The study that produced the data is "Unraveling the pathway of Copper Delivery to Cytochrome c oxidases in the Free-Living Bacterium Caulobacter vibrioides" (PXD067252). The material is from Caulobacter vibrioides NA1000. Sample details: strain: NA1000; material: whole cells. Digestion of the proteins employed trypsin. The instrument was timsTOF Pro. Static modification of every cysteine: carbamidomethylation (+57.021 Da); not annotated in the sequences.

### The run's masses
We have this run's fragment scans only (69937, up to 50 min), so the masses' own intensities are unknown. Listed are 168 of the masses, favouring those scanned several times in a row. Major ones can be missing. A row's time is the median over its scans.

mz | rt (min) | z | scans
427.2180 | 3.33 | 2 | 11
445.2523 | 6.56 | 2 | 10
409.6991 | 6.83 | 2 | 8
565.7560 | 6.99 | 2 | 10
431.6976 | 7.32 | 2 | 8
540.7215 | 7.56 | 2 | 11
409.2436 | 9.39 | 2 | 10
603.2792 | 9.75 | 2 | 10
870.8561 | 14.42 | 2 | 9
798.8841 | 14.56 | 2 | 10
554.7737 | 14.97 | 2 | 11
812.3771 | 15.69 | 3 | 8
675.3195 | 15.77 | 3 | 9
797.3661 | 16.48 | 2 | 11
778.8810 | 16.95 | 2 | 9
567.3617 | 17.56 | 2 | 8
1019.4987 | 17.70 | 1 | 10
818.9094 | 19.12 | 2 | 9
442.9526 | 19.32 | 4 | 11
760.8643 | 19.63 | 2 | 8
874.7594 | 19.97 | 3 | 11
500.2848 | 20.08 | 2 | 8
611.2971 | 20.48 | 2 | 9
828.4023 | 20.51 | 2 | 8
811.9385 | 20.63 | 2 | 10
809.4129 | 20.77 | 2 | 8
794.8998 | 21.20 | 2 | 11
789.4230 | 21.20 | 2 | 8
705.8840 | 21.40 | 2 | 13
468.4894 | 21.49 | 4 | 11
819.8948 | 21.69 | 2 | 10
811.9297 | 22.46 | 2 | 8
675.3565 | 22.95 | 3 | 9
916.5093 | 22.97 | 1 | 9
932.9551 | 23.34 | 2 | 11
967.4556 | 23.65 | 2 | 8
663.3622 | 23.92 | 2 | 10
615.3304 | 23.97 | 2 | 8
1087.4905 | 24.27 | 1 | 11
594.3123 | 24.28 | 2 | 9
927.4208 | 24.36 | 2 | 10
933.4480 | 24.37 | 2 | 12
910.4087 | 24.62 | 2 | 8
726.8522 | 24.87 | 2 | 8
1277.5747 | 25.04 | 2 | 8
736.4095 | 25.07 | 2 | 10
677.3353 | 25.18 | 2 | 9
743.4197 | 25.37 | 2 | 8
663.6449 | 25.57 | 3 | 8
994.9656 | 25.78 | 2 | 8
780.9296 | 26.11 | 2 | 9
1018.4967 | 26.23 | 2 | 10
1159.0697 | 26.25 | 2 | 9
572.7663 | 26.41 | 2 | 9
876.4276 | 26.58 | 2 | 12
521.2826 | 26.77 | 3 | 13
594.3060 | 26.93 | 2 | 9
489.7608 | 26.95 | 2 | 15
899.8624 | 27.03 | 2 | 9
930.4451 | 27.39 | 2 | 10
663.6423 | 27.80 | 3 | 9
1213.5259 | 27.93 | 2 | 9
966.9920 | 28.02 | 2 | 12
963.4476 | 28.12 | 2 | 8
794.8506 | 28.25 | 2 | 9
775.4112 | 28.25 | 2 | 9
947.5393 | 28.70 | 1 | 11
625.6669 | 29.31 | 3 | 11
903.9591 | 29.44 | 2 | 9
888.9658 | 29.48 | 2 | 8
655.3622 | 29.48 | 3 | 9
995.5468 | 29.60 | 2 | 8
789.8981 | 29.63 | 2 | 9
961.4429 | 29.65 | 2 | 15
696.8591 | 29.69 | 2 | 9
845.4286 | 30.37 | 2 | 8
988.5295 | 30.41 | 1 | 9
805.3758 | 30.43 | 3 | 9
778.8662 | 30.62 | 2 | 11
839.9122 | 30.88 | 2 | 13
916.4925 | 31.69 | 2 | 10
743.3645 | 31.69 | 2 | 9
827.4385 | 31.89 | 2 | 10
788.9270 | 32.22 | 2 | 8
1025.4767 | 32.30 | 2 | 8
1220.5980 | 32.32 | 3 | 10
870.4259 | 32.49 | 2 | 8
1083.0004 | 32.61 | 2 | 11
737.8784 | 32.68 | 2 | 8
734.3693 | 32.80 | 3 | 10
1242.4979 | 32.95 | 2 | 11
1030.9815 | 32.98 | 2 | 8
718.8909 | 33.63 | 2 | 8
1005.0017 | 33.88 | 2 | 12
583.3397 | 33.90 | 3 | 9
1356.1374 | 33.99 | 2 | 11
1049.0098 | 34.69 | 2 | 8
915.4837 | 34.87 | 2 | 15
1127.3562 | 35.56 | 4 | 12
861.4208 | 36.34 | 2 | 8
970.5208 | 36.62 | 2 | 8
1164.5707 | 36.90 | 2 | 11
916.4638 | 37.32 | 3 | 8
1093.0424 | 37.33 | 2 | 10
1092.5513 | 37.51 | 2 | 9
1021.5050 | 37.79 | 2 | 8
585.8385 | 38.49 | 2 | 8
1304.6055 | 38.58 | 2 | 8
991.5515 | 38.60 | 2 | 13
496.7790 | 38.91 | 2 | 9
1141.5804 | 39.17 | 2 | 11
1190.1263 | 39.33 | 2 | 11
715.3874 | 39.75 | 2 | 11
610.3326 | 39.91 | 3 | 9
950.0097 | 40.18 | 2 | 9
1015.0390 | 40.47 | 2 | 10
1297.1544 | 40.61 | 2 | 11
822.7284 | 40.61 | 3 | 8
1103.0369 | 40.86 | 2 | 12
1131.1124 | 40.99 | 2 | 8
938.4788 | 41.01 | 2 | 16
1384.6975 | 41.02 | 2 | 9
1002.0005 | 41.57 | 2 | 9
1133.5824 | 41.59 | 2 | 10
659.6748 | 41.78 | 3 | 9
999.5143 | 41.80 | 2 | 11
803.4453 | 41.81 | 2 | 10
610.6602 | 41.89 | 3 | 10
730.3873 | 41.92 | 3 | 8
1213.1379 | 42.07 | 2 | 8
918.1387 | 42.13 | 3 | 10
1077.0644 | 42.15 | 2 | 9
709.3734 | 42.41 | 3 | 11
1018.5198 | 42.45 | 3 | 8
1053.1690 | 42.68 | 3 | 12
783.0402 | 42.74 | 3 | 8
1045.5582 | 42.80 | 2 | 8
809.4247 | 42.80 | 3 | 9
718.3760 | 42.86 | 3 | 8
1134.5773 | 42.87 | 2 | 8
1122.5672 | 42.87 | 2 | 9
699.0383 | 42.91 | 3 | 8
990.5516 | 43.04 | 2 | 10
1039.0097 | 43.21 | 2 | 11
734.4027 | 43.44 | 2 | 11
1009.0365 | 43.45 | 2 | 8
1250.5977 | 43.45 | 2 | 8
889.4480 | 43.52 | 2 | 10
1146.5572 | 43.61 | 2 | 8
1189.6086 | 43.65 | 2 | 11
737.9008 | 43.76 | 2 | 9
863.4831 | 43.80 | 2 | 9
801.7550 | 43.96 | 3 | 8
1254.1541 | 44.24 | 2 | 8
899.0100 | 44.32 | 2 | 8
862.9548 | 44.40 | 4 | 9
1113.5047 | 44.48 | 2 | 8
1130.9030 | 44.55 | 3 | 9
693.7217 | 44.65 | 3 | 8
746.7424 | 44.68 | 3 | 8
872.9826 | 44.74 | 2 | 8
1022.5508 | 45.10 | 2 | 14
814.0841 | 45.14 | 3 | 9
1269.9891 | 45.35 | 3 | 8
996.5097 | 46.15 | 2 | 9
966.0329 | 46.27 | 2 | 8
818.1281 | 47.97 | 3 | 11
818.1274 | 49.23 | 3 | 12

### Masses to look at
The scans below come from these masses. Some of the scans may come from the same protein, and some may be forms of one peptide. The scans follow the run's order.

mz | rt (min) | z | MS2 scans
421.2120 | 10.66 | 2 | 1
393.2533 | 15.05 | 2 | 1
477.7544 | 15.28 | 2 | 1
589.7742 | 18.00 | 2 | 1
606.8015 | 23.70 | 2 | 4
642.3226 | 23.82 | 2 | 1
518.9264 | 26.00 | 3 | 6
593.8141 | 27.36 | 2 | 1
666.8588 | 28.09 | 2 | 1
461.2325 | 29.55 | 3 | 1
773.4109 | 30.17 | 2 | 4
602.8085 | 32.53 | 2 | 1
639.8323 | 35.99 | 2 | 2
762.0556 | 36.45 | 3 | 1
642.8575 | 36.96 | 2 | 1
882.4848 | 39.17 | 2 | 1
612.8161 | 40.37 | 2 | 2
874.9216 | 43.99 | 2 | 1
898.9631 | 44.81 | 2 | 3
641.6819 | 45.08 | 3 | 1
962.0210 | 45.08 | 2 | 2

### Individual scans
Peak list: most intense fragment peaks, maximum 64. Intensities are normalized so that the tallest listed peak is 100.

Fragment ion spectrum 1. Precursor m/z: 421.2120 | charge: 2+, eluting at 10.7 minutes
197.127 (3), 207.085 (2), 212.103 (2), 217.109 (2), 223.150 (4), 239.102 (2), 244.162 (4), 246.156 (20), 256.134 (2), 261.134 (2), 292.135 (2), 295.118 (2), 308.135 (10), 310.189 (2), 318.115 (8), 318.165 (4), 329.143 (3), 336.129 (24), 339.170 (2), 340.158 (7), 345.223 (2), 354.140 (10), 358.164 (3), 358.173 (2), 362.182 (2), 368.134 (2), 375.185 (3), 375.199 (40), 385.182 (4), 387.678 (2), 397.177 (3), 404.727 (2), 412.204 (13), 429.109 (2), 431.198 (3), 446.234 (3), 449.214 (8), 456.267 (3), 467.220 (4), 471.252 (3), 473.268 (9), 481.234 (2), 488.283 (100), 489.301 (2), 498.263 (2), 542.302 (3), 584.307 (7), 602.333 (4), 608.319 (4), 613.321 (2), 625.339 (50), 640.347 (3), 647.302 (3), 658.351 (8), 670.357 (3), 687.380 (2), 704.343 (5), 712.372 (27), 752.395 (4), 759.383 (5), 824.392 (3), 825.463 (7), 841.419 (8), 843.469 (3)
Annotation: y2 at 246.156, y3 at 375.199, y4 at 488.283, y5 at 625.339, y6 at 712.372, b3 at 354.140, b4 at 467.220, y3-NH3 at 358.173, y4-NH3 at 471.252, y5-NH3 at 608.319, b3-H2O at 336.129, b4-H2O at 449.214, parent-H2O^2 at 412.204, parent at 841.419
Possible peptides: {"ESHLEAR": "very strong"}
Source protein: Malate synthase (CCNA_01843, A0A0H3C7J5)

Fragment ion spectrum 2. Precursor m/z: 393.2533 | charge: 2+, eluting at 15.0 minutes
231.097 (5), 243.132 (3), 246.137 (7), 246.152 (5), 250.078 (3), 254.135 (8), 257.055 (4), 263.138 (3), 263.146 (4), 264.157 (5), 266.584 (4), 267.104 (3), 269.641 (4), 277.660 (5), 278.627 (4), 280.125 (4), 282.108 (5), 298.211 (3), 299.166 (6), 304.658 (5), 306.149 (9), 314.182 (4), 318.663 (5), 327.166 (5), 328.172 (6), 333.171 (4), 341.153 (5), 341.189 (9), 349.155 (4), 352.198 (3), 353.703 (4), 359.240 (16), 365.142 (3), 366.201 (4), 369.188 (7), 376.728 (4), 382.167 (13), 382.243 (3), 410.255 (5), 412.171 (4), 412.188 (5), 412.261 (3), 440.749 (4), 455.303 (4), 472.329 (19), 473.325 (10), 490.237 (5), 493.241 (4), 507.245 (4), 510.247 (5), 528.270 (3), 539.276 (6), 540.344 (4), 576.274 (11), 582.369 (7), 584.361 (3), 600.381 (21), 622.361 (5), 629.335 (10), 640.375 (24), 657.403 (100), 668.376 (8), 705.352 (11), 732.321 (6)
Annotation: y2 at 246.152, y3 at 359.240, y4 at 472.329, y5 at 600.381, y6 at 657.403, b3 at 314.182, b5 at 540.344, y4-NH3 at 455.303, y6-NH3 at 640.375, internal-LLA at 298.211
Possible peptides: {"KGQLLAR": "moderate", "KGQILAR": "very weak"}
Source protein: Cobalt-zinc-cadmium resistance protein czcB (CCNA_02472, A0A0H3CAR0)

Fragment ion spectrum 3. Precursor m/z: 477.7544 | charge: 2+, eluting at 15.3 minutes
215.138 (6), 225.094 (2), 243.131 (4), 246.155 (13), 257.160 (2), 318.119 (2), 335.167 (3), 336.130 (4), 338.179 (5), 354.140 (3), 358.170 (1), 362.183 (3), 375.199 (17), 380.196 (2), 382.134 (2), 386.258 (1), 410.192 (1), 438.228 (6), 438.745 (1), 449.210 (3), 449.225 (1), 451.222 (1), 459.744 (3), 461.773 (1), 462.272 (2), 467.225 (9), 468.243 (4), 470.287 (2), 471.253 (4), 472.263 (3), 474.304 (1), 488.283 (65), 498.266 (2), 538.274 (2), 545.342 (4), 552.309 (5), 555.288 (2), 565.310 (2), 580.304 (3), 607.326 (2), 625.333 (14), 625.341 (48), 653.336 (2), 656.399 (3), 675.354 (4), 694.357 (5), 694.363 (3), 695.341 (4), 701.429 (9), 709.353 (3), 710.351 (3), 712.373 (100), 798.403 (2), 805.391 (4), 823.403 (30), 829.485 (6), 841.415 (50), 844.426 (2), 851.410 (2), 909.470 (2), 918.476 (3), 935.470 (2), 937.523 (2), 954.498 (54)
Compared with scan 1, this peptide measures about 113.08 Da heavier. Recurring here: scan 1's y2, y3, y4, y5 and y6. Moved by the same mass: that scan's b3 to 467.225 (b4 here), b4 to 580.304 (b5 here).
Annotation: y2 at 246.155, y3 at 375.199, y4 at 488.283, y5 at 625.341, y6 at 712.373, y7 at 841.415, b2 at 243.131, b4 at 467.225, b5 at 580.304, b6 at 709.353, y3-NH3 at 358.170, y4-NH3 at 471.253, y5-H2O at 607.326, y6-H2O at 694.363, y6-NH3 at 695.341, y7-H2O at 823.403, b4-H2O at 449.210, a2 at 215.138, parent at 954.498, internal-ESH-H2O at 336.130, internal-SHL at 338.179, internal-ESH at 354.140
Possible peptides: {"LESHLEAR": "very strong"}
Source protein: Malate synthase (CCNA_01843, A0A0H3C7J5)

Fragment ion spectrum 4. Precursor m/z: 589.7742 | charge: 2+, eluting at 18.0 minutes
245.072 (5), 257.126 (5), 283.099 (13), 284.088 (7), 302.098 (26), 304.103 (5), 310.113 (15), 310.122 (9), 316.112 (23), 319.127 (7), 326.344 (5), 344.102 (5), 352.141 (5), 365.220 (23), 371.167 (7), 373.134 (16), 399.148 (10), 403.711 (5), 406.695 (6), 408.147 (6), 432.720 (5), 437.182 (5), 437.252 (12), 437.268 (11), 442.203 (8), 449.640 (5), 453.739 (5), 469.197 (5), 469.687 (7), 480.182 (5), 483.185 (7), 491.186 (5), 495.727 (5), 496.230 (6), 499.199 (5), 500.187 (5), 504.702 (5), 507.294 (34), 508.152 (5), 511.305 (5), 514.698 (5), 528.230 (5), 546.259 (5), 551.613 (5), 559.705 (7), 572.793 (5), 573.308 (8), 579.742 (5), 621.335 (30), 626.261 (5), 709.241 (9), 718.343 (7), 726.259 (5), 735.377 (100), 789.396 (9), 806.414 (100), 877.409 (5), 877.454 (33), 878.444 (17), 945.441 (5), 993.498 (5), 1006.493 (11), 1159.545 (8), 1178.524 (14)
Annotation: y3 at 365.220, y5 at 507.294, y6 at 621.335, y7 at 735.377, y8 at 806.414, y8^2 at 403.711, y9 at 877.454, y10 at 1006.493, b3 at 302.098, b4 at 373.134, y8-NH3 at 789.396, b3-H2O at 284.088, internal-AAN at 257.126, internal-DEA at 316.112, internal-AANN at 371.167
Possible peptides: {"GDEAANNAAFAK": "very strong"}
Source protein: Malate synthase (CCNA_01843, A0A0H3C7J5)

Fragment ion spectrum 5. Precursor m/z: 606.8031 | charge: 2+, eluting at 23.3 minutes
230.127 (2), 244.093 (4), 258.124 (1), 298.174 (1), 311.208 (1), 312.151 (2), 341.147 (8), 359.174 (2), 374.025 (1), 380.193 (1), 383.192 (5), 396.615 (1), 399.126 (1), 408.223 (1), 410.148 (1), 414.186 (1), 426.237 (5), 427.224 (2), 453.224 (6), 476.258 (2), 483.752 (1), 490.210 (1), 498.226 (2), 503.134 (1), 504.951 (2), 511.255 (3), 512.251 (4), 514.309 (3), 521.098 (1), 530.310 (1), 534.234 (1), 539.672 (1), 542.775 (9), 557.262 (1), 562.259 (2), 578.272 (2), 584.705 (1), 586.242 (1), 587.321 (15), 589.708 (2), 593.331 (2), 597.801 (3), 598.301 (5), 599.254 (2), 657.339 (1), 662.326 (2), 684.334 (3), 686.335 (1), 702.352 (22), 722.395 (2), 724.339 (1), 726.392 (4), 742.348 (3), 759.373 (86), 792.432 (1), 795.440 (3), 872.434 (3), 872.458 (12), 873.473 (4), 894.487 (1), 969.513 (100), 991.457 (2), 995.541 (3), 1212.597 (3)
Annotation: no assignments
Possible peptides: none found

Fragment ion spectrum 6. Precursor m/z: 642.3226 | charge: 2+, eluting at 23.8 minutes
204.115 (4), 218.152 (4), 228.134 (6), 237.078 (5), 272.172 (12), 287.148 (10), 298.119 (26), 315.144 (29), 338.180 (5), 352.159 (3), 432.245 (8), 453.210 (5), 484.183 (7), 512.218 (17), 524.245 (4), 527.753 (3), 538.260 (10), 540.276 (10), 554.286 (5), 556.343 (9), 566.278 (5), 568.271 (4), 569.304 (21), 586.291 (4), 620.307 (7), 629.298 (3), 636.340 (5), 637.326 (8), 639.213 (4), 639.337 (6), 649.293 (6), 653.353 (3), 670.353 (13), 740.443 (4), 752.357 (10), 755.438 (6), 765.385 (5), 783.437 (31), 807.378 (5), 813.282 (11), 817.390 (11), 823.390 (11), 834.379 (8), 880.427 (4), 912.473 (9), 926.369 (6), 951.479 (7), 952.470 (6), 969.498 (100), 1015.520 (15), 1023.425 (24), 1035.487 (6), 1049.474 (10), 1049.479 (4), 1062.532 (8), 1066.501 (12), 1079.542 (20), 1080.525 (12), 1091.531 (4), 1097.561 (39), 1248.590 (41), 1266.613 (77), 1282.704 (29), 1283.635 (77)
Annotation: y2 at 218.152, y4 at 432.245, y5 at 569.304, y6 at 670.353, y7 at 783.437, y8 at 912.473, y9 at 969.498, y10 at 1097.561, b2 at 315.144, b8 at 951.479, b9 at 1066.501, y9-NH3 at 952.470, y10-H2O at 1079.542, y10-NH3 at 1080.525, y10-H2O^2 at 540.276, b2-NH3 at 298.119, b4-NH3 at 484.183, b7-H2O at 834.379, b9-NH3 at 1049.474, a2 at 287.148, parent at 1283.635, internal-THV at 338.180, internal-HVD at 352.159, internal-THVD at 453.210
Possible peptides: {"WQGELTHVDAK": "very strong"}
Source protein: Malate synthase (CCNA_01843, A0A0H3C7J5)

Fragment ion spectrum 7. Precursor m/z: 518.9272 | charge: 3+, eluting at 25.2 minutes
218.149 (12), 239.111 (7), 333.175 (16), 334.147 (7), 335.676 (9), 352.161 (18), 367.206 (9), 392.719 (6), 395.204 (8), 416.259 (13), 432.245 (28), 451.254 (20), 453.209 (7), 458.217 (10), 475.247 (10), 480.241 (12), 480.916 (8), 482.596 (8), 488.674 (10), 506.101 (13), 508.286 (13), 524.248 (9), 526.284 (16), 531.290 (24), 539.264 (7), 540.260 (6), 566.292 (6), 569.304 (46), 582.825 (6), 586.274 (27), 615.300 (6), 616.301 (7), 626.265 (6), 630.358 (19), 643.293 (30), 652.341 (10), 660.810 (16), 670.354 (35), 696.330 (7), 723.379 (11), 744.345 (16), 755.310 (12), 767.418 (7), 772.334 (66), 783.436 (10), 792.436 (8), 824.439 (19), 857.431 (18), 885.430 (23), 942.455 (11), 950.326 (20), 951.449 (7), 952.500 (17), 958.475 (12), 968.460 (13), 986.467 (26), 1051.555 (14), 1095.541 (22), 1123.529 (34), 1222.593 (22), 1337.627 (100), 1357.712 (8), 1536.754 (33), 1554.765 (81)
Relative to scan 6, this peptide measures about 271.13 Da heavier. Recurring here: that scan's y2, y4, y5, y6 and y7. Shifted by that mass: that scan's b2 to 586.274 (b4 here), b8 to 1222.593 (b10 here), b9 to 1337.627 (b11 here).
Annotation: y2 at 218.149, y3 at 333.175, y4 at 432.245, y5 at 569.304, y6 at 670.354, y6^2 at 335.676, y7 at 783.436, b3 at 458.217, b4 at 586.274, b5 at 643.293, b6 at 772.334, b7 at 885.430, b8 at 986.467, b9 at 1123.529, b10 at 1222.593, b11 at 1337.627, y6-H2O at 652.341, b5-NH3 at 626.265, b6-NH3 at 755.310, b8-H2O at 968.460, b11-NH3^2 at 660.810, b12-NH3^2 at 696.330, a5 at 615.300, a6 at 744.345, a7 at 857.431, a8 at 958.475, parent at 1554.765, internal-HVD at 352.161, internal-THVD at 453.209
Possible peptides: {"DRWQGELTHVDAK": "very strong"}
Source protein: Malate synthase (CCNA_01843, A0A0H3C7J5)

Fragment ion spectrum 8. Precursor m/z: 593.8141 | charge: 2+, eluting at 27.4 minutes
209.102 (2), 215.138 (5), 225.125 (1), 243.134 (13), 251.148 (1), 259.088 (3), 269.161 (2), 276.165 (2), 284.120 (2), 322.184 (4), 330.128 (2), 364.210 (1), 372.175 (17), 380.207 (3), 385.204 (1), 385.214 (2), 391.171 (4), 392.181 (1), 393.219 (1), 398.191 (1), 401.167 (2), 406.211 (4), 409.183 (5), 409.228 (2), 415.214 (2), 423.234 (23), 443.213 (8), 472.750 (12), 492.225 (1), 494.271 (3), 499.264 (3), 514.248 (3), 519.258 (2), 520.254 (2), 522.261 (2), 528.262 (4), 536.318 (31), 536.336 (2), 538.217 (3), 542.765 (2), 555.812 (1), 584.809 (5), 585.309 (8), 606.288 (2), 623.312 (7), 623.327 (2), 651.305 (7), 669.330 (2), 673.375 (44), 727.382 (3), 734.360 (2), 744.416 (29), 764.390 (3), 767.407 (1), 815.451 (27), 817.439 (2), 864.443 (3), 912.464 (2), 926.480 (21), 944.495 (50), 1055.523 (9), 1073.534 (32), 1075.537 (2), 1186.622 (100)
Annotation: y2 at 276.165, y3 at 423.234, y4 at 536.318, y5 at 673.375, y6 at 744.416, y7 at 815.451, y8 at 944.495, y8^2 at 472.750, y9 at 1073.534, b2 at 243.134, b3 at 372.175, b4 at 443.213, b5 at 514.248, b6 at 651.305, b7 at 764.390, y3-NH3 at 406.211, y6-NH3 at 727.382, y8-H2O at 926.480, y9-H2O at 1055.523, y9-H2O^2 at 528.262, b2-H2O at 225.125, a2 at 215.138, a4 at 415.214, a6 at 623.312, parent-H2O^2 at 584.809, parent at 1186.622, internal-AH at 209.102, internal-HI at 251.148, internal-AHI at 322.184, internal-EEA at 330.128, internal-EEAA at 401.167, internal-EAAH at 409.183, internal-HIFT at 499.264
Possible peptides: {"LEEAAHIFTR": "very strong"}
Source protein: Malate synthase (CCNA_01843, A0A0H3C7J5)

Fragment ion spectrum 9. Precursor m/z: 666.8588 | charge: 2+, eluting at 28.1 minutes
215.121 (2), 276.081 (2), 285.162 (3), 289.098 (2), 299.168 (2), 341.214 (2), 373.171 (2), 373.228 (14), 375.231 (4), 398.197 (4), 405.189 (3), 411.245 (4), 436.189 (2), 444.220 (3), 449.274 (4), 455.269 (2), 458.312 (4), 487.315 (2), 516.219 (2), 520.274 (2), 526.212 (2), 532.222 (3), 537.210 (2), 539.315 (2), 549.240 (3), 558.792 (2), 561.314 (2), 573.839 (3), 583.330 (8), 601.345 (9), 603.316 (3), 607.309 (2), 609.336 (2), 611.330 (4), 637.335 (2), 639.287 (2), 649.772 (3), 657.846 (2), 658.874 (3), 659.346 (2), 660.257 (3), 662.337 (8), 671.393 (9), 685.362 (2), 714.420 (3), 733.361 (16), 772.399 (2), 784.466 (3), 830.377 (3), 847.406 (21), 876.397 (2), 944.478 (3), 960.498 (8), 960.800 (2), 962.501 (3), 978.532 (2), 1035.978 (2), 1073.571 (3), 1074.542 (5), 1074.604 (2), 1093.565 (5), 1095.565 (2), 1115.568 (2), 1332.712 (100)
Annotation: y5 at 549.240, y6 at 662.337, y7 at 733.361, y8 at 847.406, y9 at 960.498, y10 at 1073.571, b3 at 373.228, b6 at 671.393, b7 at 784.466, b10 at 1115.568, y5-NH3 at 532.222, y8-NH3 at 830.377, b5-NH3 at 583.330, parent-H2O^2 at 657.846, parent at 1332.712, internal-CGA at 289.098, internal-INA at 299.168, internal-IIN at 341.214
Possible peptides: {"KMIINALNCGAK": "very strong"}
Source protein: Malate synthase (CCNA_01843, A0A0H3C7J5)

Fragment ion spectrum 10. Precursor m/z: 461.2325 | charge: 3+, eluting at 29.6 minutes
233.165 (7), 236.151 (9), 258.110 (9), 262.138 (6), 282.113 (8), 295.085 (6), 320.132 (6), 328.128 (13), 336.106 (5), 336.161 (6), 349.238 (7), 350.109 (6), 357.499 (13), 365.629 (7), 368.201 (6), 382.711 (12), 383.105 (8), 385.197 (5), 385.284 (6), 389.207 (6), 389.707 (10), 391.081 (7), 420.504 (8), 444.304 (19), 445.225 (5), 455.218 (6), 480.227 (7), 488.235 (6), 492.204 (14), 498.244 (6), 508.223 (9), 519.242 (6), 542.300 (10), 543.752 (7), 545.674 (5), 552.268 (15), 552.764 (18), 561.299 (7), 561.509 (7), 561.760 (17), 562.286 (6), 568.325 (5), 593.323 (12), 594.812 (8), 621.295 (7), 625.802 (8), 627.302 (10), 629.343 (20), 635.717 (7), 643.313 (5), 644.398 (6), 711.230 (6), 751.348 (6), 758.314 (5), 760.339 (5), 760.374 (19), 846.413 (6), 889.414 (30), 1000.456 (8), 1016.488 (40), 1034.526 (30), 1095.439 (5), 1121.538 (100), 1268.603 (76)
Annotation: y3 at 444.304, y6^2 at 389.207, y9 at 1121.538, y10 at 1268.603, y4-NH3 at 542.300, y5-NH3 at 629.343, y6-NH3 at 760.374, y7-NH3 at 889.414, y8-H2O at 1016.488, y9-H2O^2 at 552.268, y9-NH3^2 at 552.764, y10-H2O^2 at 625.802, a2 at 233.165, internal-QE at 258.110
Possible peptides: {"LFSQEMSDLRR": "weak"}
Source protein: Malate synthase (CCNA_01843, A0A0H3C7J5), if the peptide is right

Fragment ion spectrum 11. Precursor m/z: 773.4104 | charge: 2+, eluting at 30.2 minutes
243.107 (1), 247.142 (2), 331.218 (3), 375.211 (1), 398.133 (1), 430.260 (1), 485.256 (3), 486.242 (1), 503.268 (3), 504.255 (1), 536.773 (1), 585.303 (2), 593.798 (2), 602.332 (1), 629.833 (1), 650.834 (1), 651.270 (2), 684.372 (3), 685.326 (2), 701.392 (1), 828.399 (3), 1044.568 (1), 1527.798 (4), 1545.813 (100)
Annotation: no assignments
Possible peptides: no peptide assigned

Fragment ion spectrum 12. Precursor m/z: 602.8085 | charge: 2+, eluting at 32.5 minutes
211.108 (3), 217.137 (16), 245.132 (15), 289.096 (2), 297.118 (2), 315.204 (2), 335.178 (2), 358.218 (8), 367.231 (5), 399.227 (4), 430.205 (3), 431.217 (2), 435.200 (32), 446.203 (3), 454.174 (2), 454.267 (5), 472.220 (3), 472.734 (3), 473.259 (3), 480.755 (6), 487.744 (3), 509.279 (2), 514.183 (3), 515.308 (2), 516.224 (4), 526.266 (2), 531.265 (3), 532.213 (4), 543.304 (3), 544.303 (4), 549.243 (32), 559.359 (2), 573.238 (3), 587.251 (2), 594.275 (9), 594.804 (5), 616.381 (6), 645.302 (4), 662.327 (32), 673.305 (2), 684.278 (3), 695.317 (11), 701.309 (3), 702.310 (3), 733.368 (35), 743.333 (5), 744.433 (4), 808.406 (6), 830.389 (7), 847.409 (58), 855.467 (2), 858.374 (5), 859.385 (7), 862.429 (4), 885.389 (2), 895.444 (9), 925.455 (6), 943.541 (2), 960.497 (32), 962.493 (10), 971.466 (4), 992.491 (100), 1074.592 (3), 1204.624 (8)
Against scan 9, this peptide measures about 128.10 Da lighter. The peaks in common include that scan's y5, y6, y7, y8 and y9. Shifted by that mass: that scan's b3 to 245.132 (b2 here), b6 to 543.304 (b5 here).
Annotation: y4 at 435.200, y5 at 549.243, y6 at 662.327, y7 at 733.368, y8 at 847.409, y9 at 960.497, y9^2 at 480.755, b2 at 245.132, b3 at 358.218, b5 at 543.304, y5-NH3 at 532.213, y6-NH3 at 645.302, y8-NH3 at 830.389, b5-NH3 at 526.266, a2 at 217.137, parent at 1204.624, internal-CGA at 289.096
Possible peptides: {"MIINALNCGAK": "strong"}
Source protein: Malate synthase (CCNA_01843, A0A0H3C7J5)
Apparently also in the isolation window: NVPSLTMQGMK (2+, m/z 603.30): y3 at 335.178, y5 at 594.275, y7 at 808.406, y8 at 895.444, y9 at 992.491

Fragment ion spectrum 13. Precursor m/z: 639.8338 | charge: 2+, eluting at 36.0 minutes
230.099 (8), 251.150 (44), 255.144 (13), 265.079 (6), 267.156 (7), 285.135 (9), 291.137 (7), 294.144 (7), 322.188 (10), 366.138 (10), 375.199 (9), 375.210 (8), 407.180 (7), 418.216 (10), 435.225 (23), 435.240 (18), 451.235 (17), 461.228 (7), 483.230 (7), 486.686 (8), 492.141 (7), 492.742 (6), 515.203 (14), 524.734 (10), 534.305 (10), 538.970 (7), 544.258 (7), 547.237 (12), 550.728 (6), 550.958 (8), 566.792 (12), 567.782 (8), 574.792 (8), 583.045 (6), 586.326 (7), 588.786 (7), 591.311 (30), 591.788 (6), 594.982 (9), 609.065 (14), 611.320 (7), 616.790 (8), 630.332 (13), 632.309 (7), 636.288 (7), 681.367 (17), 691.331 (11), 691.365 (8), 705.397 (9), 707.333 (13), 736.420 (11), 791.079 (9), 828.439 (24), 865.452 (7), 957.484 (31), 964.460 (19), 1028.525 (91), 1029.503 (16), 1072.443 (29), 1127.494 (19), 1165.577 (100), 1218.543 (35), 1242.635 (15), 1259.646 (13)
Annotation: y3 at 435.240, y4 at 534.305, y5 at 681.367, y6 at 828.439, y7 at 957.484, y8 at 1028.525, y9 at 1165.577, b2 at 251.150, b3 at 322.188, b4 at 451.235, y2-NH3 at 255.144
Possible peptides: {"LHAEFFVYPR": "very strong"}
Source protein: Cobalt-zinc-cadmium resistance protein czcB (CCNA_02472, A0A0H3CAR0)

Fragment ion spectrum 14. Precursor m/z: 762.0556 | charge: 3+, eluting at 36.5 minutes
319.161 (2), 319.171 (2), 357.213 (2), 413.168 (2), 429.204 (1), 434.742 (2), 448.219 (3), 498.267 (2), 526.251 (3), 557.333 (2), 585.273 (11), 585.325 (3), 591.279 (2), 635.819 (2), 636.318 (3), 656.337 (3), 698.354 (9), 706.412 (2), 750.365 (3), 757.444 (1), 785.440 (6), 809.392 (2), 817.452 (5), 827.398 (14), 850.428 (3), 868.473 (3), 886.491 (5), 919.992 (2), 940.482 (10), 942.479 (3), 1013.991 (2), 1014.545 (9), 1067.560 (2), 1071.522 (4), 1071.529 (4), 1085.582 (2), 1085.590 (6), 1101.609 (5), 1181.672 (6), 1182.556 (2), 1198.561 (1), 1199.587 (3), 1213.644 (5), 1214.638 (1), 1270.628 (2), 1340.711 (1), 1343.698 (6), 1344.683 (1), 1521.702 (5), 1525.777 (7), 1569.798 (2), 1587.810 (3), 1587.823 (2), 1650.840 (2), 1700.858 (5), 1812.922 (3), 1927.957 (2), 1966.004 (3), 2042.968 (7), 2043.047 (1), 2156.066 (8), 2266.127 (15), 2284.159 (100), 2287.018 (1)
Annotation: y3 at 319.171, y4 at 448.219, y5 at 585.273, y6 at 698.354, y7 at 827.398, y8 at 940.482, y9 at 1071.522, y10 at 1199.587, y11 at 1270.628, y11^2 at 635.819, y13^2 at 750.365, y15^2 at 850.428, y16 at 1812.922, y17 at 1927.957, y18 at 2042.968, y19 at 2156.066, b3 at 357.213, b5 at 585.325, b7 at 785.440, b8 at 886.491, b9 at 1014.545, b10 at 1085.582, b11 at 1213.644, b12 at 1344.683, b17 at 1966.004, y7-H2O at 809.392, y10-NH3 at 1182.556, y10-H2O^2 at 591.279, b8-H2O at 868.473, b8-H2O^2 at 434.742, b10-H2O at 1067.560, b14-NH3 at 1569.798, a5 at 557.333, a7 at 757.444, parent at 2284.159, b11 13C at 1214.638
Possible peptides: {"KLDDLSITQAQMLELHEGSR": "very strong"}
Source protein: Malate synthase (CCNA_01843, A0A0H3C7J5)

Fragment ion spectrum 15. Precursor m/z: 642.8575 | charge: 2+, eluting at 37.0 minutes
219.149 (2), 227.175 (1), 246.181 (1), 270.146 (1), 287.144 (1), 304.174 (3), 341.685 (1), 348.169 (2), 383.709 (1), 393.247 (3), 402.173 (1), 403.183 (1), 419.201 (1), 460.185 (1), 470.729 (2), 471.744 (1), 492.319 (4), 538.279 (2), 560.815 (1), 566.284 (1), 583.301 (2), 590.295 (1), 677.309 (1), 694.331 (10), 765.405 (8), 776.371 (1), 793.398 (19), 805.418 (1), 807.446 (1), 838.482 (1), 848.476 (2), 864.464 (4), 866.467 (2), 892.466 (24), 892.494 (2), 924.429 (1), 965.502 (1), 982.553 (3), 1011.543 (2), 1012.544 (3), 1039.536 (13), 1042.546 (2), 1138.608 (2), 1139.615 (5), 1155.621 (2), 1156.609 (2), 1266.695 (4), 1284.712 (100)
Annotation: y2 at 246.181, y3 at 393.247, y4 at 492.319, b2 at 304.174, b3 at 419.201, b5 at 694.331, b6 at 793.398, b7 at 892.466, b8 at 1039.536, b9 at 1138.608, y9-NH3^2 at 560.815, b3-NH3 at 402.173, b5-NH3 at 677.309, b6-NH3 at 776.371, a6 at 765.405, a8 at 1011.543, parent at 1284.712
Possible peptides: {"FRDFQVVFVK": "very strong"}
Source protein: Cobalt-zinc-cadmium resistance protein czcB (CCNA_02472, A0A0H3CAR0)

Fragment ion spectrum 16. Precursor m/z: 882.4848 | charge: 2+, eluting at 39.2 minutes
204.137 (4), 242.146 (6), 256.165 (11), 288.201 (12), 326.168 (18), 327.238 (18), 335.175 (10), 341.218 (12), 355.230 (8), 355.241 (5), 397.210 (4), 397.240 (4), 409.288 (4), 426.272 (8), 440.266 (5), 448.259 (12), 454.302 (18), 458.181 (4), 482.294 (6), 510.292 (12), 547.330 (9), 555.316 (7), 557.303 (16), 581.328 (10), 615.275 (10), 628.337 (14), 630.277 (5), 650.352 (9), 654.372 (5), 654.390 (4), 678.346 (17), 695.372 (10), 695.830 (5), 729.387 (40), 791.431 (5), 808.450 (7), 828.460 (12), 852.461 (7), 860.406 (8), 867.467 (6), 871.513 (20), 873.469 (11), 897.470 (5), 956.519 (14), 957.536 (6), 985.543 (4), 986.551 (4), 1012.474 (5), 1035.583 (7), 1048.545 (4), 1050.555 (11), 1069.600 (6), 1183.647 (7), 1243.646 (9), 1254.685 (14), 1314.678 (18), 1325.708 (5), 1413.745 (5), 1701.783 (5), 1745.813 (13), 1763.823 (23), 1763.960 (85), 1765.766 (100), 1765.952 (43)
Annotation: y5 at 557.303, y6 at 628.337, y7 at 729.387, y8 at 828.460, y9 at 956.519, y10 at 1069.600, y11 at 1183.647, y12 at 1254.685, y13 at 1325.708, b3 at 326.168, b5 at 510.292, b6 at 581.328, b7 at 695.372, b8 at 808.450, b10 at 1035.583, b7-NH3 at 678.346, b8-NH3 at 791.431, a5 at 482.294, parent-H2O^2 at 873.469, parent at 1763.960, internal-IAA at 256.165, internal-IQV at 341.218, internal-APVE at 397.210
Possible peptides: {"PLDIAANIQVTAPVEGR": "very strong"}
Source protein: Malate synthase (CCNA_01843, A0A0H3C7J5)

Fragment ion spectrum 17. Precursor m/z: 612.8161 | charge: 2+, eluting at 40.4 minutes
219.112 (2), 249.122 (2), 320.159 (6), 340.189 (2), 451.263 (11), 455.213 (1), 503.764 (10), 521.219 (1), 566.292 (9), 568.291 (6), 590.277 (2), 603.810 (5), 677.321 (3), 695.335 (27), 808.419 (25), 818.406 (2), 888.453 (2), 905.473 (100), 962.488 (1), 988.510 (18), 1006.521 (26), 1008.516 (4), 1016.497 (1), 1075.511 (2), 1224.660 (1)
Annotation: y3 at 451.263, y4 at 566.292, y5 at 695.335, y6 at 808.419, y7 at 905.473, y8 at 1006.521, y8^2 at 503.764, b2 at 219.112, b3 at 320.159, y5-H2O at 677.321, y7-NH3 at 888.453, y8-H2O at 988.510, y9-H2O^2 at 568.291, parent-H2O^2 at 603.810, internal-FT at 249.122, internal-PLE at 340.189, internal-PLED at 455.213
Possible peptides: {"AFTPLEDYLR": "very strong"}
Source protein: Cobalt-zinc-cadmium resistance protein czcB (CCNA_02472, A0A0H3CAR0)

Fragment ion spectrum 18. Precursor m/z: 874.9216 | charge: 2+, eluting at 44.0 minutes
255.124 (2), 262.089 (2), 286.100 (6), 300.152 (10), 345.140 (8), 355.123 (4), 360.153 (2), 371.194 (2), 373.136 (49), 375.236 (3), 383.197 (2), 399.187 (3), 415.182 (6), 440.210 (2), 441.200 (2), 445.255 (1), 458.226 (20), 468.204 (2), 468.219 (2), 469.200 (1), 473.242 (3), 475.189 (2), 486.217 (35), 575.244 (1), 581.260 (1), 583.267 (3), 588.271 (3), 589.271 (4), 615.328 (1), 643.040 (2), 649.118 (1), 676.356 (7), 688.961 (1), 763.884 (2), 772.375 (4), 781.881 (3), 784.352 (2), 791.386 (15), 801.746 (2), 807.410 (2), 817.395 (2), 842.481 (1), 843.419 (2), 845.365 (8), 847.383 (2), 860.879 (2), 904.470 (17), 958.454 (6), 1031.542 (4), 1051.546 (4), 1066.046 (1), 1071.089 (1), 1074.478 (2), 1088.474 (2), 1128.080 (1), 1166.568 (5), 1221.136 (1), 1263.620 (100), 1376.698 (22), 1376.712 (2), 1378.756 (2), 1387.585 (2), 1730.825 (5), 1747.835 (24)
Annotation: y3 at 375.236, y6 at 676.356, y7 at 791.386, y8 at 904.470, y9 at 1051.546, y10 at 1166.568, y11 at 1263.620, y12 at 1376.712, y14^2 at 781.881, y15^2 at 817.395, b4 at 373.136, b5 at 486.217, b6 at 583.267, b8 at 845.365, b9 at 958.454, b4-H2O at 355.123, b5-H2O at 468.204, a4 at 345.140, a5 at 458.226, internal-GEL at 300.152, internal-PDF at 360.153, internal-AGEL at 371.194, internal-LPDF at 473.242
Possible peptides: {"DAGELPDFLDETASIR": "very strong"}
Source protein: Malate synthase (CCNA_01843, A0A0H3C7J5)

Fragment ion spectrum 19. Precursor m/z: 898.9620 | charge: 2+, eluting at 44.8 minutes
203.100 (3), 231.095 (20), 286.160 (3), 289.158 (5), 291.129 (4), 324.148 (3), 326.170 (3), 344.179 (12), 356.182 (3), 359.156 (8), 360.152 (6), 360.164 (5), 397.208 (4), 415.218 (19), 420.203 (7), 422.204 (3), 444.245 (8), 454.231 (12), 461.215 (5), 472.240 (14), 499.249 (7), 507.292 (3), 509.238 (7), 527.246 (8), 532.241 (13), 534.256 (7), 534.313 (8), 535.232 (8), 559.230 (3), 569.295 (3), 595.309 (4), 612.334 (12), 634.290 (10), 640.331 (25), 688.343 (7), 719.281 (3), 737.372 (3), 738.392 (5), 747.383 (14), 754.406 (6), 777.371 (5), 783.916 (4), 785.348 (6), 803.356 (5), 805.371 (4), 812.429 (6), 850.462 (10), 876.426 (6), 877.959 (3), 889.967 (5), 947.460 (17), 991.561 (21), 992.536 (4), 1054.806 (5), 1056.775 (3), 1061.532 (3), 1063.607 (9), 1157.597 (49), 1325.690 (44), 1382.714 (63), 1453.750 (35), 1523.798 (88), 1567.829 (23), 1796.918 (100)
Annotation: y3 at 289.158, y4 at 420.203, y5 at 535.232, y6 at 634.290, y7 at 747.383, y8 at 876.426, y9 at 947.460, y11 at 1157.597, y13 at 1325.690, y14 at 1382.714, y15 at 1453.750, y16^2 at 783.916, b2 at 231.095, b3 at 344.179, b4 at 415.218, b5 at 472.240, b6 at 569.295, b7 at 640.331, b8 at 737.372, b9 at 850.462, b3-H2O at 326.170, b4-H2O at 397.208, b5-H2O at 454.231, a2 at 203.100, a5 at 444.245, a7 at 612.334, parent-H2O^2 at 889.967, parent at 1796.918
Possible peptides: {"TEIAGPAPIAELVDMGGR": "very strong"}
Source protein: Cobalt-zinc-cadmium resistance protein czcB (CCNA_02472, A0A0H3CAR0)

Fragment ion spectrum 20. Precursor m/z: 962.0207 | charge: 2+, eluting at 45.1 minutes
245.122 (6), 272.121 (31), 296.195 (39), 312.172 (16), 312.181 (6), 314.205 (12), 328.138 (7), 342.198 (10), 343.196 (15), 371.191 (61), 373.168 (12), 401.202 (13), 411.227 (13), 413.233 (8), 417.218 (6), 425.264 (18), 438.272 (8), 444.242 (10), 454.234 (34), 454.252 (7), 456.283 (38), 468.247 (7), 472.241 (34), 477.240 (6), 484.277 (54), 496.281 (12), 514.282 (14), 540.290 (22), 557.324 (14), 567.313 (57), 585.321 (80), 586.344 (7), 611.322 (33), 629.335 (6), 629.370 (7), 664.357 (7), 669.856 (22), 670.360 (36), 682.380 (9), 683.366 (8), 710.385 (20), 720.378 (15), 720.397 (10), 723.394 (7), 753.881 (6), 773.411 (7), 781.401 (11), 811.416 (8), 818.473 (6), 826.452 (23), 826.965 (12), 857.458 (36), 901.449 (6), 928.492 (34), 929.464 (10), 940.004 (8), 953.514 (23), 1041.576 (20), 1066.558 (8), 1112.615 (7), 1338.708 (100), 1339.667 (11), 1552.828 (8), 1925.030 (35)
Annotation: y2 at 312.181, y3 at 425.264, y4 at 540.290, y5 at 611.322, y6 at 710.385, y7 at 857.458, y8 at 928.492, y9 at 1041.576, y10 at 1112.615, y12 at 1338.708, y12^2 at 669.856, y13^2 at 720.378, y14 at 1552.828, y15^2 at 826.452, b3 at 272.121, b4 at 371.191, b5 at 484.277, b6 at 585.321, b7 at 682.380, b8 at 811.416, b11 at 1066.558, b6-H2O at 567.313, b7-H2O at 664.357, a4 at 343.196, a6 at 557.324, parent-NH3^2 at 953.514, internal-VLT-H2O at 296.195, internal-VLT at 314.205, internal-EVL at 342.198, y12^2 13C at 670.360
Possible peptides: {"AAEVLTPEALAFVADLHR": "very strong"}
Source protein: Malate synthase (CCNA_01843, A0A0H3C7J5)

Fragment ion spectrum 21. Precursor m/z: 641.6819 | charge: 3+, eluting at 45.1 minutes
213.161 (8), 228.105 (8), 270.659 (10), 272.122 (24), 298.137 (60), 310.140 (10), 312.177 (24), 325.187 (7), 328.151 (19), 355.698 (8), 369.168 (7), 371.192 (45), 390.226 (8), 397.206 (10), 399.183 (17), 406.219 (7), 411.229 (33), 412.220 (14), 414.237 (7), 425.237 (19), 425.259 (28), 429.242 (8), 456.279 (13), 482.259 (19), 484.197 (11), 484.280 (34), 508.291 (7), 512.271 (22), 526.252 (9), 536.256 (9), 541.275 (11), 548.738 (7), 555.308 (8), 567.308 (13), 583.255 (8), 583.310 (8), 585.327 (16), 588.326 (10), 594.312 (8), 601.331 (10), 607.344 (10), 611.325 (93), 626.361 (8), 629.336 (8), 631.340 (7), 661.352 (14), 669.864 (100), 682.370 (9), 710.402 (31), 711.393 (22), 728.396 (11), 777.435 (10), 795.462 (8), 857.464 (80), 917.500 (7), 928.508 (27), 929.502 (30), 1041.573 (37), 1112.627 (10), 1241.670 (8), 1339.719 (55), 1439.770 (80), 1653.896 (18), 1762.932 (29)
Same neutral mass as scan 20, in a different charge state and at about the same time. Recurring here: that scan's y2, y3, y5, y7, y8, y9, y10 and y12^2.
Annotation: y2 at 312.177, y3 at 425.259, y5 at 611.325, y6 at 710.402, y6^2 at 355.698, y7 at 857.464, y7^2 at 429.242, y8 at 928.508, y9 at 1041.573, y10 at 1112.627, y11 at 1241.670, y12^2 at 669.864, y13 at 1439.770, b3 at 272.122, b4 at 371.192, b5 at 484.280, b6 at 585.327, b7 at 682.370, y12-NH3^2 at 661.352, y13-H2O^2 at 711.393, y16-H2O at 1762.932, y17-H2O^2 at 917.500, b6-H2O at 567.308, a5 at 456.279, internal-VL at 213.161, internal-TPE-H2O at 310.140, internal-TPE at 328.151, internal-PEALA at 482.259
Possible peptides: {"AAEVLTPEALAFVADLHR": "very strong"}
Source protein: Malate synthase (CCNA_01843, A0A0H3C7J5)

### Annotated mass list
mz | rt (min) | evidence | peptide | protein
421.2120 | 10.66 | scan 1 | ESHLEAR | Malate synthase (A0A0H3C7J5)
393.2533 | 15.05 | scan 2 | KGQLLAR (I or L uncertain) | Cobalt-zinc-cadmium resistance protein czcB (A0A0H3CAR0)
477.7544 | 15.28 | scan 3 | LESHLEAR | Malate synthase (A0A0H3C7J5)
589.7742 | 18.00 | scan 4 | GDEAANNAAFAK | Malate synthase (A0A0H3C7J5)
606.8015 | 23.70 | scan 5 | unassigned | -
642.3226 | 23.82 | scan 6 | WQGELTHVDAK | Malate synthase (A0A0H3C7J5)
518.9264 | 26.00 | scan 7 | DRWQGELTHVDAK | Malate synthase (A0A0H3C7J5)
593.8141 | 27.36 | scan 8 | LEEAAHIFTR | Malate synthase (A0A0H3C7J5)
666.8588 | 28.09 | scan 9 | KMIINALNCGAK | Malate synthase (A0A0H3C7J5)
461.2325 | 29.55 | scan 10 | LFSQEMSDLRR (only a guess) | Malate synthase (A0A0H3C7J5), if the peptide is right
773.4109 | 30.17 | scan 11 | unassigned | -
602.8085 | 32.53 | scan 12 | MIINALNCGAK | Malate synthase (A0A0H3C7J5)
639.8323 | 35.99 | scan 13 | LHAEFFVYPR | Cobalt-zinc-cadmium resistance protein czcB (A0A0H3CAR0)
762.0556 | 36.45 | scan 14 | KLDDLSITQAQMLELHEGSR | Malate synthase (A0A0H3C7J5)
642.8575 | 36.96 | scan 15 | FRDFQVVFVK | Cobalt-zinc-cadmium resistance protein czcB (A0A0H3CAR0)
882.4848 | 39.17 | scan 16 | PLDIAANIQVTAPVEGR | Malate synthase (A0A0H3C7J5)
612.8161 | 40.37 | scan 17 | AFTPLEDYLR | Cobalt-zinc-cadmium resistance protein czcB (A0A0H3CAR0)
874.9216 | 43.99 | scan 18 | DAGELPDFLDETASIR | Malate synthase (A0A0H3C7J5)
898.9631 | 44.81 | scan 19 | TEIAGPAPIAELVDMGGR | Cobalt-zinc-cadmium resistance protein czcB (A0A0H3CAR0)
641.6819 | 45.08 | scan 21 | AAEVLTPEALAFVADLHR | Malate synthase (A0A0H3C7J5)
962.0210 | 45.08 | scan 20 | AAEVLTPEALAFVADLHR | Malate synthase (A0A0H3C7J5)

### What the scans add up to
- Scans 1, 3, 4, 6, 7, 8, 9, 12, 14, 16, 18, 20 and 21: 12 peptides of Malate synthase (CCNA_01843, A0A0H3C7J5). These scans cover residues 2-36, 57-72, 99-110, 136-148, 215-222, 337-348, 392-411 and 497-506 of its 525 residues. Scan 10 may belong here too.
- Scans 2, 13, 15, 17 and 19: 5 peptides of Cobalt-zinc-cadmium resistance protein czcB (CCNA_02472, A0A0H3CAR0). These scans cover residues 108-117, 166-183, 215-221, 266-275 and 358-367 of its 420 residues.